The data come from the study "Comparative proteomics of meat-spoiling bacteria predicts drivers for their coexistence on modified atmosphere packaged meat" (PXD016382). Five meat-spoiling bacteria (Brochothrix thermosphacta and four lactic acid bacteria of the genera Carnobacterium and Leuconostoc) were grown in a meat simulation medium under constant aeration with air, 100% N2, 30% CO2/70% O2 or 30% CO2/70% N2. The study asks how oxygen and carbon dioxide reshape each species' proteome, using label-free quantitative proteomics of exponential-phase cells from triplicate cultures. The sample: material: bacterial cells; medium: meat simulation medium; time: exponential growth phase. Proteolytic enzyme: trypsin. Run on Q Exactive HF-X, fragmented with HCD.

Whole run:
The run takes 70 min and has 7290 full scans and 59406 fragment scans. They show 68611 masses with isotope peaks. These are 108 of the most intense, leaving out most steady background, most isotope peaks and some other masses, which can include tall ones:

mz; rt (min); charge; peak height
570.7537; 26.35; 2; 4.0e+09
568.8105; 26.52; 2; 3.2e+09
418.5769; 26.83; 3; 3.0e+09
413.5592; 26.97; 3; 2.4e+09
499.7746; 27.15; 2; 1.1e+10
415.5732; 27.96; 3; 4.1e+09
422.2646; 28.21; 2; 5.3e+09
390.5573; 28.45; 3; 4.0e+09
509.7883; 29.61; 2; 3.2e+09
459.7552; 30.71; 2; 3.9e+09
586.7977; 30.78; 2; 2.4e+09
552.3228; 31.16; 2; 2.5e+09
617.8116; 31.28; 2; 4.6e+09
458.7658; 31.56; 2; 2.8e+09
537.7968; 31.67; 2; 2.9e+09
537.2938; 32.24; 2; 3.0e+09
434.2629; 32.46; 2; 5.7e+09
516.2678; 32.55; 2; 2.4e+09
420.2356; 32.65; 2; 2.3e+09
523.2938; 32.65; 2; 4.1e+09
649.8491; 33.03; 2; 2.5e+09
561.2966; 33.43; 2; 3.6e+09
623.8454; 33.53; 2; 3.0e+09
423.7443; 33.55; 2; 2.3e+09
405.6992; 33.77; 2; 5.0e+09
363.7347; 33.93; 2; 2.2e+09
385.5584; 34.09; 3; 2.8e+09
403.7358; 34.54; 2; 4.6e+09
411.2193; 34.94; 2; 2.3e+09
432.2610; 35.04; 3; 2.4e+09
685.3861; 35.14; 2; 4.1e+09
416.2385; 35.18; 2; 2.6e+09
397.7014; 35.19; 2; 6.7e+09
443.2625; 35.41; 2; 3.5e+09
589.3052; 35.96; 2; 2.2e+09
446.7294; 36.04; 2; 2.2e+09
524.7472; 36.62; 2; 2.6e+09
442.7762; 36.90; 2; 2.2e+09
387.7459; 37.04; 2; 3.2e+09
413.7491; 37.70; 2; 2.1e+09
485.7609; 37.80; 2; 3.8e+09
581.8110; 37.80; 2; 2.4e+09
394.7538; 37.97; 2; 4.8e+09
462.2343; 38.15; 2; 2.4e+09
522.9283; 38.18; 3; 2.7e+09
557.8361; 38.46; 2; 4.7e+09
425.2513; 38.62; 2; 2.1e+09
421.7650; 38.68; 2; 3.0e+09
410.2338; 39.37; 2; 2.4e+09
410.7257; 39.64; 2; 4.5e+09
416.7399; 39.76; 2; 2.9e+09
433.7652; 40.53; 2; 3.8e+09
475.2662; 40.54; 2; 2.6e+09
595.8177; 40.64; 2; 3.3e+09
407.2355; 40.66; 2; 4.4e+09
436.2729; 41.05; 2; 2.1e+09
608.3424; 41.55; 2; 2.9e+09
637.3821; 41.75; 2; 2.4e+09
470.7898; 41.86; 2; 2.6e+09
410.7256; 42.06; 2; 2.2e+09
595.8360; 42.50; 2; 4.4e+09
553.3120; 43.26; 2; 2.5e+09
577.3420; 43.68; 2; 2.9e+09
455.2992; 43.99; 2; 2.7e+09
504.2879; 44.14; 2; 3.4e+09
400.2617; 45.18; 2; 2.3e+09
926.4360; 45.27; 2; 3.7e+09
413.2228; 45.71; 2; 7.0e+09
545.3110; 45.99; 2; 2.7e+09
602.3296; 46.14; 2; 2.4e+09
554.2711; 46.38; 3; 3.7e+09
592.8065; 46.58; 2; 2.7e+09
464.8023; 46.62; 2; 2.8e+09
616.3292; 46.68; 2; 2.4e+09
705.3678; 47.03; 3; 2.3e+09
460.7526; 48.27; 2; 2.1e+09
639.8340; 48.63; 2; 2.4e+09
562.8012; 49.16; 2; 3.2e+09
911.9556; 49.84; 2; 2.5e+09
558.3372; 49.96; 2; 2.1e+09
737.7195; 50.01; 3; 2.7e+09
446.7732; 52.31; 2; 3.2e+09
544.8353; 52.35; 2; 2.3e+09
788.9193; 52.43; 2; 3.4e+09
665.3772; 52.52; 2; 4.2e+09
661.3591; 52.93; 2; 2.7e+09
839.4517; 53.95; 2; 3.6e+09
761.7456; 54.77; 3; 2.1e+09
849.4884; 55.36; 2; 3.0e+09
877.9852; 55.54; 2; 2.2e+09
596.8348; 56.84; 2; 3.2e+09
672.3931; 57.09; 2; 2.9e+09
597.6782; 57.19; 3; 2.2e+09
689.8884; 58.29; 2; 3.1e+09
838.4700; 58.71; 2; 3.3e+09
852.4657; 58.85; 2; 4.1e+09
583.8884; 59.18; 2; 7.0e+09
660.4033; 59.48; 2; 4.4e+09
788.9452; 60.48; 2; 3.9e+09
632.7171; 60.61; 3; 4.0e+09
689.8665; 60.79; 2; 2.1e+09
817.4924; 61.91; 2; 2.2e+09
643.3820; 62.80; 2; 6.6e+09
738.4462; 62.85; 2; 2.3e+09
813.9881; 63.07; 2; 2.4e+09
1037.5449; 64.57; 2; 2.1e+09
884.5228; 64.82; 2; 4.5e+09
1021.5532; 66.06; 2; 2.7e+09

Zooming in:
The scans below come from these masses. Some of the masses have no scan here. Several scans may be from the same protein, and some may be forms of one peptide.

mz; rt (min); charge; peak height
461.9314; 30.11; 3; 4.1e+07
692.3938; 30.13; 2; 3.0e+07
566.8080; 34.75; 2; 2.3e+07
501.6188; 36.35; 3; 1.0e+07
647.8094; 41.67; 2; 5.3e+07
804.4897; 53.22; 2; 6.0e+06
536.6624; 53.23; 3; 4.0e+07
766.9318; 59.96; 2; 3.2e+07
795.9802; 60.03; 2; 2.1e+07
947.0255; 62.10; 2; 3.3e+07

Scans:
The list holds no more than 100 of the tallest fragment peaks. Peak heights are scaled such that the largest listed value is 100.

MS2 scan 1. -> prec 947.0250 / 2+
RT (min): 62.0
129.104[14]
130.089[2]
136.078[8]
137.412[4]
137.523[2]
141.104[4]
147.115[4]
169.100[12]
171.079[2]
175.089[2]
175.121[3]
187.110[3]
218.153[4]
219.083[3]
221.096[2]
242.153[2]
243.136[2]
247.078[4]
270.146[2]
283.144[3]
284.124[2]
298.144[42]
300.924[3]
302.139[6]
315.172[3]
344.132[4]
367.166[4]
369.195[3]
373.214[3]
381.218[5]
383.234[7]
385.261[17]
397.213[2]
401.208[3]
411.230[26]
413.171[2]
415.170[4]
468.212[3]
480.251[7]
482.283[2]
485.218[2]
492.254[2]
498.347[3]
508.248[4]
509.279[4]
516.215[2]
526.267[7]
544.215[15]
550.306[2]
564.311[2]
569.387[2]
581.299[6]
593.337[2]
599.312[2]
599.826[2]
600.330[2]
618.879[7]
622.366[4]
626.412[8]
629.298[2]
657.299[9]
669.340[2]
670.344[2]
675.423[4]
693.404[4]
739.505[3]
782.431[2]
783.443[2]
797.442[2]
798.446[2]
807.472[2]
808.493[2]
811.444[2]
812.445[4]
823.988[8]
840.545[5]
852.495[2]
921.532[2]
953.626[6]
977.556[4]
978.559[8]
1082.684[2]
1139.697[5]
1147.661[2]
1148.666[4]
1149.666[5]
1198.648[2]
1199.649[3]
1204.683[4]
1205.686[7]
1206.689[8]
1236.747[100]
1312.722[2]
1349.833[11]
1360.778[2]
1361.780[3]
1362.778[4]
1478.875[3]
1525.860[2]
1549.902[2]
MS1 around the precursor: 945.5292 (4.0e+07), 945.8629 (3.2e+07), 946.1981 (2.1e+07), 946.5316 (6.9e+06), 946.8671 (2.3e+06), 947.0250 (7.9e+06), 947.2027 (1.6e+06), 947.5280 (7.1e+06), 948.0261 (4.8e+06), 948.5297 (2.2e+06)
Peptide call: DMPAELPGELTIGAIPIR
Match probability: 99%
Protein: Porphobilinogen deaminase (hemC, A0A1D2LKC4)
Fragment annotation: 175.121 is y1+, 219.083 is a2+, 242.153 is internal IGA, 247.078 is b2+, 298.144 is internal PAE, 344.132 is b3+, 385.261 is y3+, 397.213 is internal ELPG, 401.208 is internal GELT, 411.230 is internal PAEL, 415.170 is b4+, 498.347 is y4+, 544.215 is b5+, 569.387 is y5+, 618.879 is y12++, 626.412 is y6+, 657.299 is b6+, 675.423 is y13++, 823.988 is y16++, 840.545 is y8+, 953.626 is y9+, 1139.697 is y11+, 1236.747 is y12+, 1349.833 is y13+, 1478.875 is y14+

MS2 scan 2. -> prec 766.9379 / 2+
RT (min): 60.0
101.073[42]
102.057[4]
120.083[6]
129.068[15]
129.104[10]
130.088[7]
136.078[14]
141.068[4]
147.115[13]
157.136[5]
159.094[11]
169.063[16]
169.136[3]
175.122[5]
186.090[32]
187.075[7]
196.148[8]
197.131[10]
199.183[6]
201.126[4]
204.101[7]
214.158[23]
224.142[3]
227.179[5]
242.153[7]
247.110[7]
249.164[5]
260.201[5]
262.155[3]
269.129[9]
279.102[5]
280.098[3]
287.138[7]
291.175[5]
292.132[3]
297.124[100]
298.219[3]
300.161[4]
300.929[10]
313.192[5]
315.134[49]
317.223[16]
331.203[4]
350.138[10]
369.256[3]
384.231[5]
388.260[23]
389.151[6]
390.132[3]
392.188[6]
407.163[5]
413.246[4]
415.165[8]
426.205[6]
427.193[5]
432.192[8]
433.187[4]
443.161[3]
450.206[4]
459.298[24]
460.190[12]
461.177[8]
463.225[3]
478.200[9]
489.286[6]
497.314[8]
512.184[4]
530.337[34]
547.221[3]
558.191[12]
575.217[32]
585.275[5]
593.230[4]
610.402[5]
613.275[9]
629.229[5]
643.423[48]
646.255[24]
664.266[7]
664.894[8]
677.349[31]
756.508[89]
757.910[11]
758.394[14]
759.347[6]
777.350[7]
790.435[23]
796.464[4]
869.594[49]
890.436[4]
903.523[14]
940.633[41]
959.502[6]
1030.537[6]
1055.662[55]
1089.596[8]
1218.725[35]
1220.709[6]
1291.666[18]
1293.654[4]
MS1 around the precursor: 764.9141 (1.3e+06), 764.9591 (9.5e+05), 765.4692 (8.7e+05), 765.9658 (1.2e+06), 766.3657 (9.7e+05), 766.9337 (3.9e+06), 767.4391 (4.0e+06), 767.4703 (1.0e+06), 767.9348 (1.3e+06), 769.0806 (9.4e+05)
Peptide call: EGQYDAIILAAAGLK
Match probability: 90%
Protein: Porphobilinogen deaminase (hemC, A0A1D2LKC4)
Fragment annotation: 101.073 is imm Q, 102.057 is a1+, 129.068 is internal AG, 129.104 is y1-H2O+, 130.088 is y1-NH3+, 136.078 is imm Y, 147.115 is y1+, 169.063 is b2-H2O+, 186.090 is internal GQ, 187.075 is b2+, 199.183 is internal II-CO, 227.179 is internal II, 242.153 is internal AGL, 260.201 is y2+, 279.102 is internal YD, 287.138 is a3+, 292.132 is internal QY, 297.124 is b3-H2O+, 298.219 is internal AII, 300.161 is internal DAI, 313.192 is internal AAGL, 315.134 is b3+, 317.223 is y3+, 350.138 is internal YDA, 369.256 is internal ILAA, 388.260 is y4+, 407.163 is internal QYD, 413.246 is internal DAII, 450.206 is a4+, 459.298 is y5+, 460.190 is b4-H2O+, 461.177 is b4-NH3+, 463.225 is internal YDAI, 478.200 is b4+, 530.337 is y6+, 575.217 is b5-H2O+, 593.230 is b5+, 643.423 is y7+, 646.255 is b6-H2O+, 664.266 is b6+, 664.894 is y13-H2O++, 756.508 is y8+, 759.347 is b7-H2O+, 777.350 is b7+, 869.594 is y9+, 890.436 is b8+, 940.633 is y10+, 1055.662 is y11+, 1218.725 is y12+

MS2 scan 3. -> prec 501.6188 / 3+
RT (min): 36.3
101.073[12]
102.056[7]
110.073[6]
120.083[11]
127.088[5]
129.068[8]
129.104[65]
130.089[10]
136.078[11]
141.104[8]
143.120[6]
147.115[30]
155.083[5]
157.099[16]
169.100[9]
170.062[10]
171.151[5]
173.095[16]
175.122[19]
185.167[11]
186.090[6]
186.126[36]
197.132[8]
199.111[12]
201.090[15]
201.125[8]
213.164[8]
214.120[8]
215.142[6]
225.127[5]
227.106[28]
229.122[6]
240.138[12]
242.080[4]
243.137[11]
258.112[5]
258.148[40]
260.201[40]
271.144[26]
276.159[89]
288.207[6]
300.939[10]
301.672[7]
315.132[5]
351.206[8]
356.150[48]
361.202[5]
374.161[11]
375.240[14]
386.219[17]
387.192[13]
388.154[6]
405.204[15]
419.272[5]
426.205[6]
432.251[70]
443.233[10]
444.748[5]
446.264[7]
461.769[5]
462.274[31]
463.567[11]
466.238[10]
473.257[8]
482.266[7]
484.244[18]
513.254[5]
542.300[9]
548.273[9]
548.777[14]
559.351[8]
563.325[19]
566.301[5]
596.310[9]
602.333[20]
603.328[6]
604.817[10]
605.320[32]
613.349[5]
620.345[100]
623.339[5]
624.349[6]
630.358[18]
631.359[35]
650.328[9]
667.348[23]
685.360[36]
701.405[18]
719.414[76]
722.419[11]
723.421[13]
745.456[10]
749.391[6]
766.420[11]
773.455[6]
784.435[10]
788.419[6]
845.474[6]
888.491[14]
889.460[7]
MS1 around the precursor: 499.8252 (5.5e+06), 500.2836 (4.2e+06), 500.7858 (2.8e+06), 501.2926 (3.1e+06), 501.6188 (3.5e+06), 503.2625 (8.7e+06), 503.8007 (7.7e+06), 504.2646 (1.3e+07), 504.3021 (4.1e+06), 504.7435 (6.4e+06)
Peptide call: ELKENAVVGTSSLR
Match probability: 99%
Protein: Porphobilinogen deaminase (hemC, A0A1D2LKC4)
Fragment annotation: 102.056 is a1+, 175.122 is y1+, 215.142 is a2+, 225.127 is b2-H2O+, 240.138 is internal VGT-H2O, 243.137 is b2+, 258.148 is internal VGT, 288.207 is y2+, 301.672 is y6-H2O++, 315.132 is internal ENA, 351.206 is y7-H2O++, 375.240 is y3+, 443.233 is internal KENA, 462.274 is y4+, 482.266 is b4-H2O+, 563.325 is y5+, 596.310 is b5-H2O+, 602.333 is y6-H2O+, 620.345 is y6+, 667.348 is b6-H2O+, 685.360 is b6+, 701.405 is y7-H2O+, 719.414 is y7+, 766.420 is b7-H2O+, 784.435 is b7+

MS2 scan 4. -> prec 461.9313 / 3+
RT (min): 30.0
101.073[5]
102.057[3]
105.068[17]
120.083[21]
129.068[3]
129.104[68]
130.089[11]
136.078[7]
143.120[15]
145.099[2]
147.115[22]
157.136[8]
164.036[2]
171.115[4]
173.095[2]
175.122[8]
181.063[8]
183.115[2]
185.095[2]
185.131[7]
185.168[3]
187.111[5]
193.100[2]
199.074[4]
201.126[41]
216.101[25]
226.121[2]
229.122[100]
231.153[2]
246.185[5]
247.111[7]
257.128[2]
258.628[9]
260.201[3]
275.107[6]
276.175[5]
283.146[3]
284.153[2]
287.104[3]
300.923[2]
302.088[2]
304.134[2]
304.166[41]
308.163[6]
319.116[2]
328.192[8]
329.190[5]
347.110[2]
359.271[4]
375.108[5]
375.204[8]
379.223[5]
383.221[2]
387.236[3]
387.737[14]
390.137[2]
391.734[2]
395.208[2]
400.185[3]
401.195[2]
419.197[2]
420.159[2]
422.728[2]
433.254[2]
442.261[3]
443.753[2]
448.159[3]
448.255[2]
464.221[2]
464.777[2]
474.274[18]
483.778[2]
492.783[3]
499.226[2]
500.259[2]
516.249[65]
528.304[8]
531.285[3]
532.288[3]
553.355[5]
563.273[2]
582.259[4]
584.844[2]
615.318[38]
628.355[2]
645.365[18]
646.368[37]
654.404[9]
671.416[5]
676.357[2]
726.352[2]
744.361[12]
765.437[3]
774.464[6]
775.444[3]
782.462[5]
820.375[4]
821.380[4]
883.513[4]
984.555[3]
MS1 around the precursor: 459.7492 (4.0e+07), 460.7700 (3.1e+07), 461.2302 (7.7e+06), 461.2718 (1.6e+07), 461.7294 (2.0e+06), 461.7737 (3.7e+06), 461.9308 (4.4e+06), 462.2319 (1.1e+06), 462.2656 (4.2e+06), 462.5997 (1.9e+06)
Peptide call: SQLATTQTGHVIK
Match probability: 90%
Protein: Porphobilinogen deaminase (hemC, A0A1D2LKC4)
Fragment annotation: 101.073 is imm Q, 129.104 is y1-H2O+, 130.089 is y1-NH3+, 147.115 is y1+, 199.074 is b2-NH3+, 216.101 is b2+, 260.201 is y2+, 329.190 is b3+, 359.271 is y3+, 383.221 is y7-NH3++, 391.734 is y7++, 433.254 is y8-H2O++, 442.261 is y8++, 483.778 is y9-H2O++, 492.783 is y9++, 528.304 is y10++, 553.355 is y5+, 584.844 is y11++, 654.404 is y6+, 765.437 is y7-NH3+, 782.462 is y7+, 883.513 is y8+, 984.555 is y9+

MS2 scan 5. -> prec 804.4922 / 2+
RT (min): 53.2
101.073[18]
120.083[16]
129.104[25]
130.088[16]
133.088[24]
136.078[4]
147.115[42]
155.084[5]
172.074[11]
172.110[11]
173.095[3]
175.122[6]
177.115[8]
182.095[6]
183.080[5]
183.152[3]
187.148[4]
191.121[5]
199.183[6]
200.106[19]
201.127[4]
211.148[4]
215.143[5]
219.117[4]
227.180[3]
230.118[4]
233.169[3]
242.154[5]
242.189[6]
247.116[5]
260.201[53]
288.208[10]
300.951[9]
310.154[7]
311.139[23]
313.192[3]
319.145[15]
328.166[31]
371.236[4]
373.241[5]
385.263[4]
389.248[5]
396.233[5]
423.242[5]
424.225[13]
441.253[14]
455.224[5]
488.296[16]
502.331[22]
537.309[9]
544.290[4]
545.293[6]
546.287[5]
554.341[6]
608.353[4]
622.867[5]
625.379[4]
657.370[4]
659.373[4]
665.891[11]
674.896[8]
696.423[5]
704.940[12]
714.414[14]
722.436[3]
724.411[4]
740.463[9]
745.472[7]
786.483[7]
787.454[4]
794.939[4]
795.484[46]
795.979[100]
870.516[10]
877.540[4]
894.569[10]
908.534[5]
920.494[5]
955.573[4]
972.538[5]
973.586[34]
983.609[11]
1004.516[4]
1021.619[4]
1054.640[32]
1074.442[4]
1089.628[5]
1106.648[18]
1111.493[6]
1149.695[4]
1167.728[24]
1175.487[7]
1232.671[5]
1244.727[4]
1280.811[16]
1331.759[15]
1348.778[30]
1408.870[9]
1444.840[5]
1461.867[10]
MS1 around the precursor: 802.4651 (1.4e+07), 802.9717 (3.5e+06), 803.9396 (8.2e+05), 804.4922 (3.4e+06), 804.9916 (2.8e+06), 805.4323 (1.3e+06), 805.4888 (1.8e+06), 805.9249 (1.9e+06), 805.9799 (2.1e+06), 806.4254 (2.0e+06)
Peptide call: QAQLLALRPDLEIK
Match probability: 99%
Protein: Porphobilinogen deaminase (hemC, A0A1D2LKC4)
Fragment annotation: 101.073 is a1+, 129.104 is y1-H2O+, 130.088 is y1-NH3+, 147.115 is y1+, 172.110 is a2+, 182.095 is b2-H2O+, 183.080 is b2-NH3+, 199.183 is internal LL-CO, 200.106 is b2+, 227.180 is internal LL, 242.154 is internal QL, 242.189 is y2-H2O+, 260.201 is y2+, 310.154 is b3-H2O+, 311.139 is b3-NH3+, 313.192 is internal AQL, 328.166 is b3+, 371.236 is y3-H2O+, 389.248 is y3+, 423.242 is b4-H2O+, 424.225 is b4-NH3+, 441.253 is b4+, 455.224 is internal PDLE, 502.331 is y4+, 537.309 is b5-NH3+, 554.341 is b5+, 608.353 is b6-NH3+, 625.379 is b6+, 665.891 is b12-H2O++, 674.896 is b12++, 696.423 is y12-NH3++, 704.940 is y12++, 714.414 is y6+, 722.436 is b13-H2O++, 740.463 is y13++, 795.484 is precursor-H2O++, 795.979 is precursor-NH3++, 870.516 is y7+, 877.540 is b8-NH3+, 894.569 is b8+, 983.609 is y8+, 1054.640 is y9+, 1089.628 is b10-NH3+, 1106.648 is b10+, 1167.728 is y10+, 1280.811 is y11+, 1331.759 is b12-NH3+, 1348.778 is b12+, 1408.870 is y12+, 1444.840 is b13-NH3+, 1461.867 is b13+

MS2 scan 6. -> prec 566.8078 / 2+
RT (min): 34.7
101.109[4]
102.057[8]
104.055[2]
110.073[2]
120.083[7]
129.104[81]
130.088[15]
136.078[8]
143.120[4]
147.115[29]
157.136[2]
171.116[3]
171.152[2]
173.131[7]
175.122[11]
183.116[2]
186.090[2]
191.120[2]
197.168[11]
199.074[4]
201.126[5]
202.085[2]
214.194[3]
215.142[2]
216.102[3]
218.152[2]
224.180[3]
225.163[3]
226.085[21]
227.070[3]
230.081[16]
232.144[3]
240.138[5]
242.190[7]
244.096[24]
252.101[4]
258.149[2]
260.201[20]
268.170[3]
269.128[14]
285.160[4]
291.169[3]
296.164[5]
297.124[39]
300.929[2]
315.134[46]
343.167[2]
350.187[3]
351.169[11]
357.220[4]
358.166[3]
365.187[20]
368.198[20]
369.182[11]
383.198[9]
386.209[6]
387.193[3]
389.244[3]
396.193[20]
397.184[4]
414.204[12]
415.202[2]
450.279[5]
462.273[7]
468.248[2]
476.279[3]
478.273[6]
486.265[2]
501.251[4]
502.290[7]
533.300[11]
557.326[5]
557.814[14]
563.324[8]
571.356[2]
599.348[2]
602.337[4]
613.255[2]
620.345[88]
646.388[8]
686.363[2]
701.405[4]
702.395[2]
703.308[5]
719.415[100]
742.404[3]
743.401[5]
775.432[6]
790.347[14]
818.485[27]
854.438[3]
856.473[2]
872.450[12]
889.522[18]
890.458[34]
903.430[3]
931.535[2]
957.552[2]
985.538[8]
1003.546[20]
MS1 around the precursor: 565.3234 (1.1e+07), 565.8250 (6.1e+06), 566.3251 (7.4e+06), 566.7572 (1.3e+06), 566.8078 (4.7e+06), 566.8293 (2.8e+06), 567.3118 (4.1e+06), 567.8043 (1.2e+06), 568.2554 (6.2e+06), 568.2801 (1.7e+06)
Against scan 3, the neutral mass is about 370.23 Da lighter. Recurring here: scan 3's y1+, y4+, y5+, y6+ and y7+. Shifted by that mass: scan 3's b6+ to 315.134 (b3+ here), b7+ to 414.204 (b4+ here).
Peptide call: ENAVVGTSSLR
Match probability: 99%
Protein: Porphobilinogen deaminase (hemC, A0A1D2LKC4)
Fragment annotation: 102.057 is a1+, 143.120 is internal AV-CO, 171.116 is internal AV, 173.131 is internal SL-CO, 175.122 is y1+, 183.116 is internal SL-H2O, 186.090 is internal NA, 201.126 is internal SL, 216.102 is a2+, 226.085 is b2-H2O+, 227.070 is b2-NH3+, 240.138 is internal VGT-H2O, 244.096 is b2+, 258.149 is internal VGT, 285.160 is internal NAV, 297.124 is b3-H2O+, 315.134 is b3+, 357.220 is internal VVGT, 386.209 is a4+, 396.193 is b4-H2O+, 414.204 is b4+, 462.273 is y4+, 502.290 is y10++, 563.324 is y5+, 602.337 is y6-H2O+, 620.345 is y6+, 701.405 is y7-H2O+, 702.395 is y7-NH3+, 719.415 is y7+, 818.485 is y8+, 889.522 is y9+

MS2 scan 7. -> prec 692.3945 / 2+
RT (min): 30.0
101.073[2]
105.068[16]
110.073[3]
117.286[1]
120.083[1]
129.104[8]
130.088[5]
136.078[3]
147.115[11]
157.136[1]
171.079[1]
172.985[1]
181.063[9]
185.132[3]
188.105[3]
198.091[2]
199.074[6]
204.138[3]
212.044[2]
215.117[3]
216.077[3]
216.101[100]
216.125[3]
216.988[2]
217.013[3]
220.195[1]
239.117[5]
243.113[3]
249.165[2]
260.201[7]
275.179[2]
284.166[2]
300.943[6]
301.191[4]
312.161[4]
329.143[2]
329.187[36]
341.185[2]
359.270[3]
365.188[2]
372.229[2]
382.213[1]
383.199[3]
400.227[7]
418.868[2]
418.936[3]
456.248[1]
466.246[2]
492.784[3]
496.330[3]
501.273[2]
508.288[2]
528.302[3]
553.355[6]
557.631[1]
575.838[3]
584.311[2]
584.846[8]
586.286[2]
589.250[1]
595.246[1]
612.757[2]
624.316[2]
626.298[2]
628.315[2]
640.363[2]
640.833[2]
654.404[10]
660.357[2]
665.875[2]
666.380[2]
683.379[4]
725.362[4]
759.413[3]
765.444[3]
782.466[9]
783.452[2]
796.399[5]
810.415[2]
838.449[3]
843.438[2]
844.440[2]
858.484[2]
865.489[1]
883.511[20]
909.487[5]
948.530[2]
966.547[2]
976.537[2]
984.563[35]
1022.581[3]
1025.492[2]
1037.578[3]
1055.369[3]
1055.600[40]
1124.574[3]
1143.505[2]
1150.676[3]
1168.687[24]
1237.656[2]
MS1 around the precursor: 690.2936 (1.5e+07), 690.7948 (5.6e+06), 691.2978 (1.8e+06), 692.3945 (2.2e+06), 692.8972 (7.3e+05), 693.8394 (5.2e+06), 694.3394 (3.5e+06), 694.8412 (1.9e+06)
The same neutral mass as scan 4, at another charge and at about the same time. Recurring here: scan 4's y5+, y6+, y7+, y8+, y9+, y9++, y10++ and y11++.
Peptide call: SQLATTQTGHVIK
Match probability: 99%
Protein: Porphobilinogen deaminase (hemC, A0A1D2LKC4)
Fragment annotation: 101.073 is imm Q, 110.073 is imm H, 129.104 is y1-H2O+, 130.088 is y1-NH3+, 147.115 is y1+, 157.136 is internal LA-CO, 185.132 is internal LA, 188.105 is a2+, 198.091 is b2-H2O+, 199.074 is b2-NH3+, 216.101 is b2+, 260.201 is y2+, 301.191 is a3+, 312.161 is b3-NH3+, 329.187 is b3+, 359.270 is y3+, 372.229 is a4+, 382.213 is b4-H2O+, 383.199 is b4-NH3+, 400.227 is b4+, 492.784 is y9++, 496.330 is y4+, 501.273 is b5+, 528.302 is y10++, 553.355 is y5+, 575.838 is y11-H2O++, 584.311 is b6-H2O+, 584.846 is y11++, 640.363 is y12-NH3++, 654.404 is y6+, 765.444 is y7-NH3+, 782.466 is y7+, 883.511 is y8+, 966.547 is y9-H2O+, 984.563 is y9+, 1055.600 is y10+, 1150.676 is y11-H2O+, 1168.687 is y11+

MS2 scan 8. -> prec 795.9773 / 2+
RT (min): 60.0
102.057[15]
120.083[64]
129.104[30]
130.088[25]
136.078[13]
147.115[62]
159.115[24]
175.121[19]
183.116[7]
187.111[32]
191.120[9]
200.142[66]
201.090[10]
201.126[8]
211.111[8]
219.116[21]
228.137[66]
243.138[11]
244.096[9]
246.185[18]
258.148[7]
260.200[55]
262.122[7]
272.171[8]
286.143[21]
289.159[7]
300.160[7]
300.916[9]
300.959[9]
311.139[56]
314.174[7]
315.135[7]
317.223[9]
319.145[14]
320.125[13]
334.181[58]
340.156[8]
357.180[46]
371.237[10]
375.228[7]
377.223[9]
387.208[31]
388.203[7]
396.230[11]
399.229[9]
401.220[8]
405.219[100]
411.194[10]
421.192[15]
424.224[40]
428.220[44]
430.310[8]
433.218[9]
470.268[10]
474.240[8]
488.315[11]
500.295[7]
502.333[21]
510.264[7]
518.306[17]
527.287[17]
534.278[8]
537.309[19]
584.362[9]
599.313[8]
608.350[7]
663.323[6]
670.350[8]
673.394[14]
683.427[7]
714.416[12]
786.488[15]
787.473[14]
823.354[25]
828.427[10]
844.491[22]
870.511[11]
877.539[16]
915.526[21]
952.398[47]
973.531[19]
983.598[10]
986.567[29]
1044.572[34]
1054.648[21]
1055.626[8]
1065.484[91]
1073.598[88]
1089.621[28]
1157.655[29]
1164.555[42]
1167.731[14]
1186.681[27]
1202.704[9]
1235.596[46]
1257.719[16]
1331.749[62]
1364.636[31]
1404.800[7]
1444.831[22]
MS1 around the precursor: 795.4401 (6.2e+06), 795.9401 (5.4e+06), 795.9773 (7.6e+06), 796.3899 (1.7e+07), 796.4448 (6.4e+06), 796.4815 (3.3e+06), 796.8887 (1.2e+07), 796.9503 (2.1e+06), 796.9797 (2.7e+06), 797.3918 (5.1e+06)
Against scan 5, the neutral mass is about 17.03 Da lighter. Shared peaks include scan 5's y1+, y2+, y4+, y6+, y7+, y8+, y9+ and y10+. Shifted by that mass: that scan's b3+ to 311.139, b4+ to 424.224, b5+ to 537.309, b6+ to 608.350, b8+ to 877.539.
Peptide call: [-17.0265]-QAQLLALRPDLEIK
Match probability: 99%
Protein: Porphobilinogen deaminase (hemC, A0A1D2LKC4)
Fragment annotation: 102.057 is imm E, 129.104 is y1-H2O+, 130.088 is y1-NH3+, 147.115 is y1+, 260.200 is y2+, 311.139 is b3+, 371.237 is y3-H2O+, 396.230 is a4+, 424.224 is b4+, 502.333 is y4+, 537.309 is b5+, 584.362 is y10++, 608.350 is b6+, 714.416 is y6+, 870.511 is y7+, 877.539 is b8+, 983.598 is y8+, 1054.648 is y9+, 1089.621 is b10+, 1167.731 is y10+, 1202.704 is b11+, 1331.749 is b12+, 1444.831 is b13+
Probable second peptide in the scan: SVFAISAEINELAVK, 2+, precursor 795.95. Ions: 187.111 is b2+, 246.185 is y2+, 317.223 is y3+, 334.181 is b3+, 405.219 is b4+, 430.310 is y4+, 518.306 is b5+, 673.394 is y6+, 915.526 is y8+, 986.567 is y9+, 1073.598 is y10+, 1186.681 is y11+, 1257.719 is y12+, 1404.800 is y13+

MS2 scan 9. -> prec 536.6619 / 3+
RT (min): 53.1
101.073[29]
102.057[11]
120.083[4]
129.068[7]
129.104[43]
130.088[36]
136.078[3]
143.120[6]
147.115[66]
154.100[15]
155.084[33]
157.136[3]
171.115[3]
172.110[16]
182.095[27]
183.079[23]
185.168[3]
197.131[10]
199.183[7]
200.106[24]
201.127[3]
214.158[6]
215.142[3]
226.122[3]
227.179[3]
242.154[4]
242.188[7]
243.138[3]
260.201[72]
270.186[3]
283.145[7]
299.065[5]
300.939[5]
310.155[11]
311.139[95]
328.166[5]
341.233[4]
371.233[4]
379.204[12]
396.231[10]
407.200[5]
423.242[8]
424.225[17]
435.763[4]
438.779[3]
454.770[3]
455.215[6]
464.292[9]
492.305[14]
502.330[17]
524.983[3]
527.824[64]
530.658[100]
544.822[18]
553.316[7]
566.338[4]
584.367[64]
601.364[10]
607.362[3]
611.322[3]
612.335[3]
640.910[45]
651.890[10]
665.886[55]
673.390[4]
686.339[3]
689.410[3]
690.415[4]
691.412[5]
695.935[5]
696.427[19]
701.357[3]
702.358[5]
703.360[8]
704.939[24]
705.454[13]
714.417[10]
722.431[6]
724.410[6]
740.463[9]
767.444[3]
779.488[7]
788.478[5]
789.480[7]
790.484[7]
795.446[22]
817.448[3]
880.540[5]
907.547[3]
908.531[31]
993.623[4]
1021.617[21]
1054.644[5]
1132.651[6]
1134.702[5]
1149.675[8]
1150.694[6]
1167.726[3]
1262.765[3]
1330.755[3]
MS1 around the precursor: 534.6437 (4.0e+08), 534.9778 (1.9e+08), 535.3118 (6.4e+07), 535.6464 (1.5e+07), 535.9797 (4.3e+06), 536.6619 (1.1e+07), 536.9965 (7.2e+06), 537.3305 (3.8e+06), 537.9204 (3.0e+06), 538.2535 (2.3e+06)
Same neutral mass as scan 5, at another charge and at about the same time. Shared peaks include that scan's y1+, y2+, y4+, y6+, y9+, y10+, y12++ and y13++.
Peptide call: QAQLLALRPDLEIK
Match probability: 99%
Protein: Porphobilinogen deaminase (hemC, A0A1D2LKC4)
Fragment annotation: 101.073 is a1+, 102.057 is imm E, 129.104 is y1-H2O+, 130.088 is y1-NH3+, 147.115 is y1+, 172.110 is a2+, 182.095 is b2-H2O+, 183.079 is b2-NH3+, 199.183 is internal LL-CO, 200.106 is b2+, 214.158 is internal QL-CO, 215.142 is internal LE-CO, 227.179 is internal LL, 242.154 is internal QL, 242.188 is y2-H2O+, 243.138 is internal LE, 260.201 is y2+, 310.155 is b3-H2O+, 311.139 is b3-NH3+, 328.166 is b3+, 341.233 is internal ALR, 371.233 is y3-H2O+, 423.242 is b4-H2O+, 424.225 is b4-NH3+, 435.763 is y7++, 438.779 is b8-H2O++, 492.305 is y8++, 502.330 is y4+, 527.824 is y9++, 530.658 is precursor-H2O+++, 544.822 is b10-H2O++, 584.367 is y10++, 601.364 is b11-H2O++, 607.362 is b6-H2O+, 640.910 is y11++, 665.886 is b12-H2O++, 695.935 is y12-H2O++, 696.427 is y12-NH3++, 704.939 is y12++, 714.417 is y6+, 722.431 is b13-H2O++, 740.463 is y13++, 1054.644 is y9+, 1150.694 is y10-NH3+, 1167.726 is y10+, 1330.755 is b12-H2O+

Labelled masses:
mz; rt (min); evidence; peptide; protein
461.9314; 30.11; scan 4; SQLATTQTGHVIK; hemC
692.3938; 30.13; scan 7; SQLATTQTGHVIK; hemC
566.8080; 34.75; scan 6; ENAVVGTSSLR; hemC
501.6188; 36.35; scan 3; ELKENAVVGTSSLR; hemC
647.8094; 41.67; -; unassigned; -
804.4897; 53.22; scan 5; QAQLLALRPDLEIK; hemC
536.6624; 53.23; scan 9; QAQLLALRPDLEIK; hemC
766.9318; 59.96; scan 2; EGQYDAIILAAAGLK; hemC
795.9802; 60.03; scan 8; [-17.0265]-QAQLLALRPDLEIK; hemC
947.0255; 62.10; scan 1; DMPAELPGELTIGAIPIR; hemC

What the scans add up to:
- Scans 1, 2, 3, 4, 5, 6, 7, 8 and 9: 6 peptides of Porphobilinogen deaminase (hemC, A0A1D2LKC4). These scans cover residues 12-24, 83-100, 117-130, 132-145 and 160-174 of its 308 residues.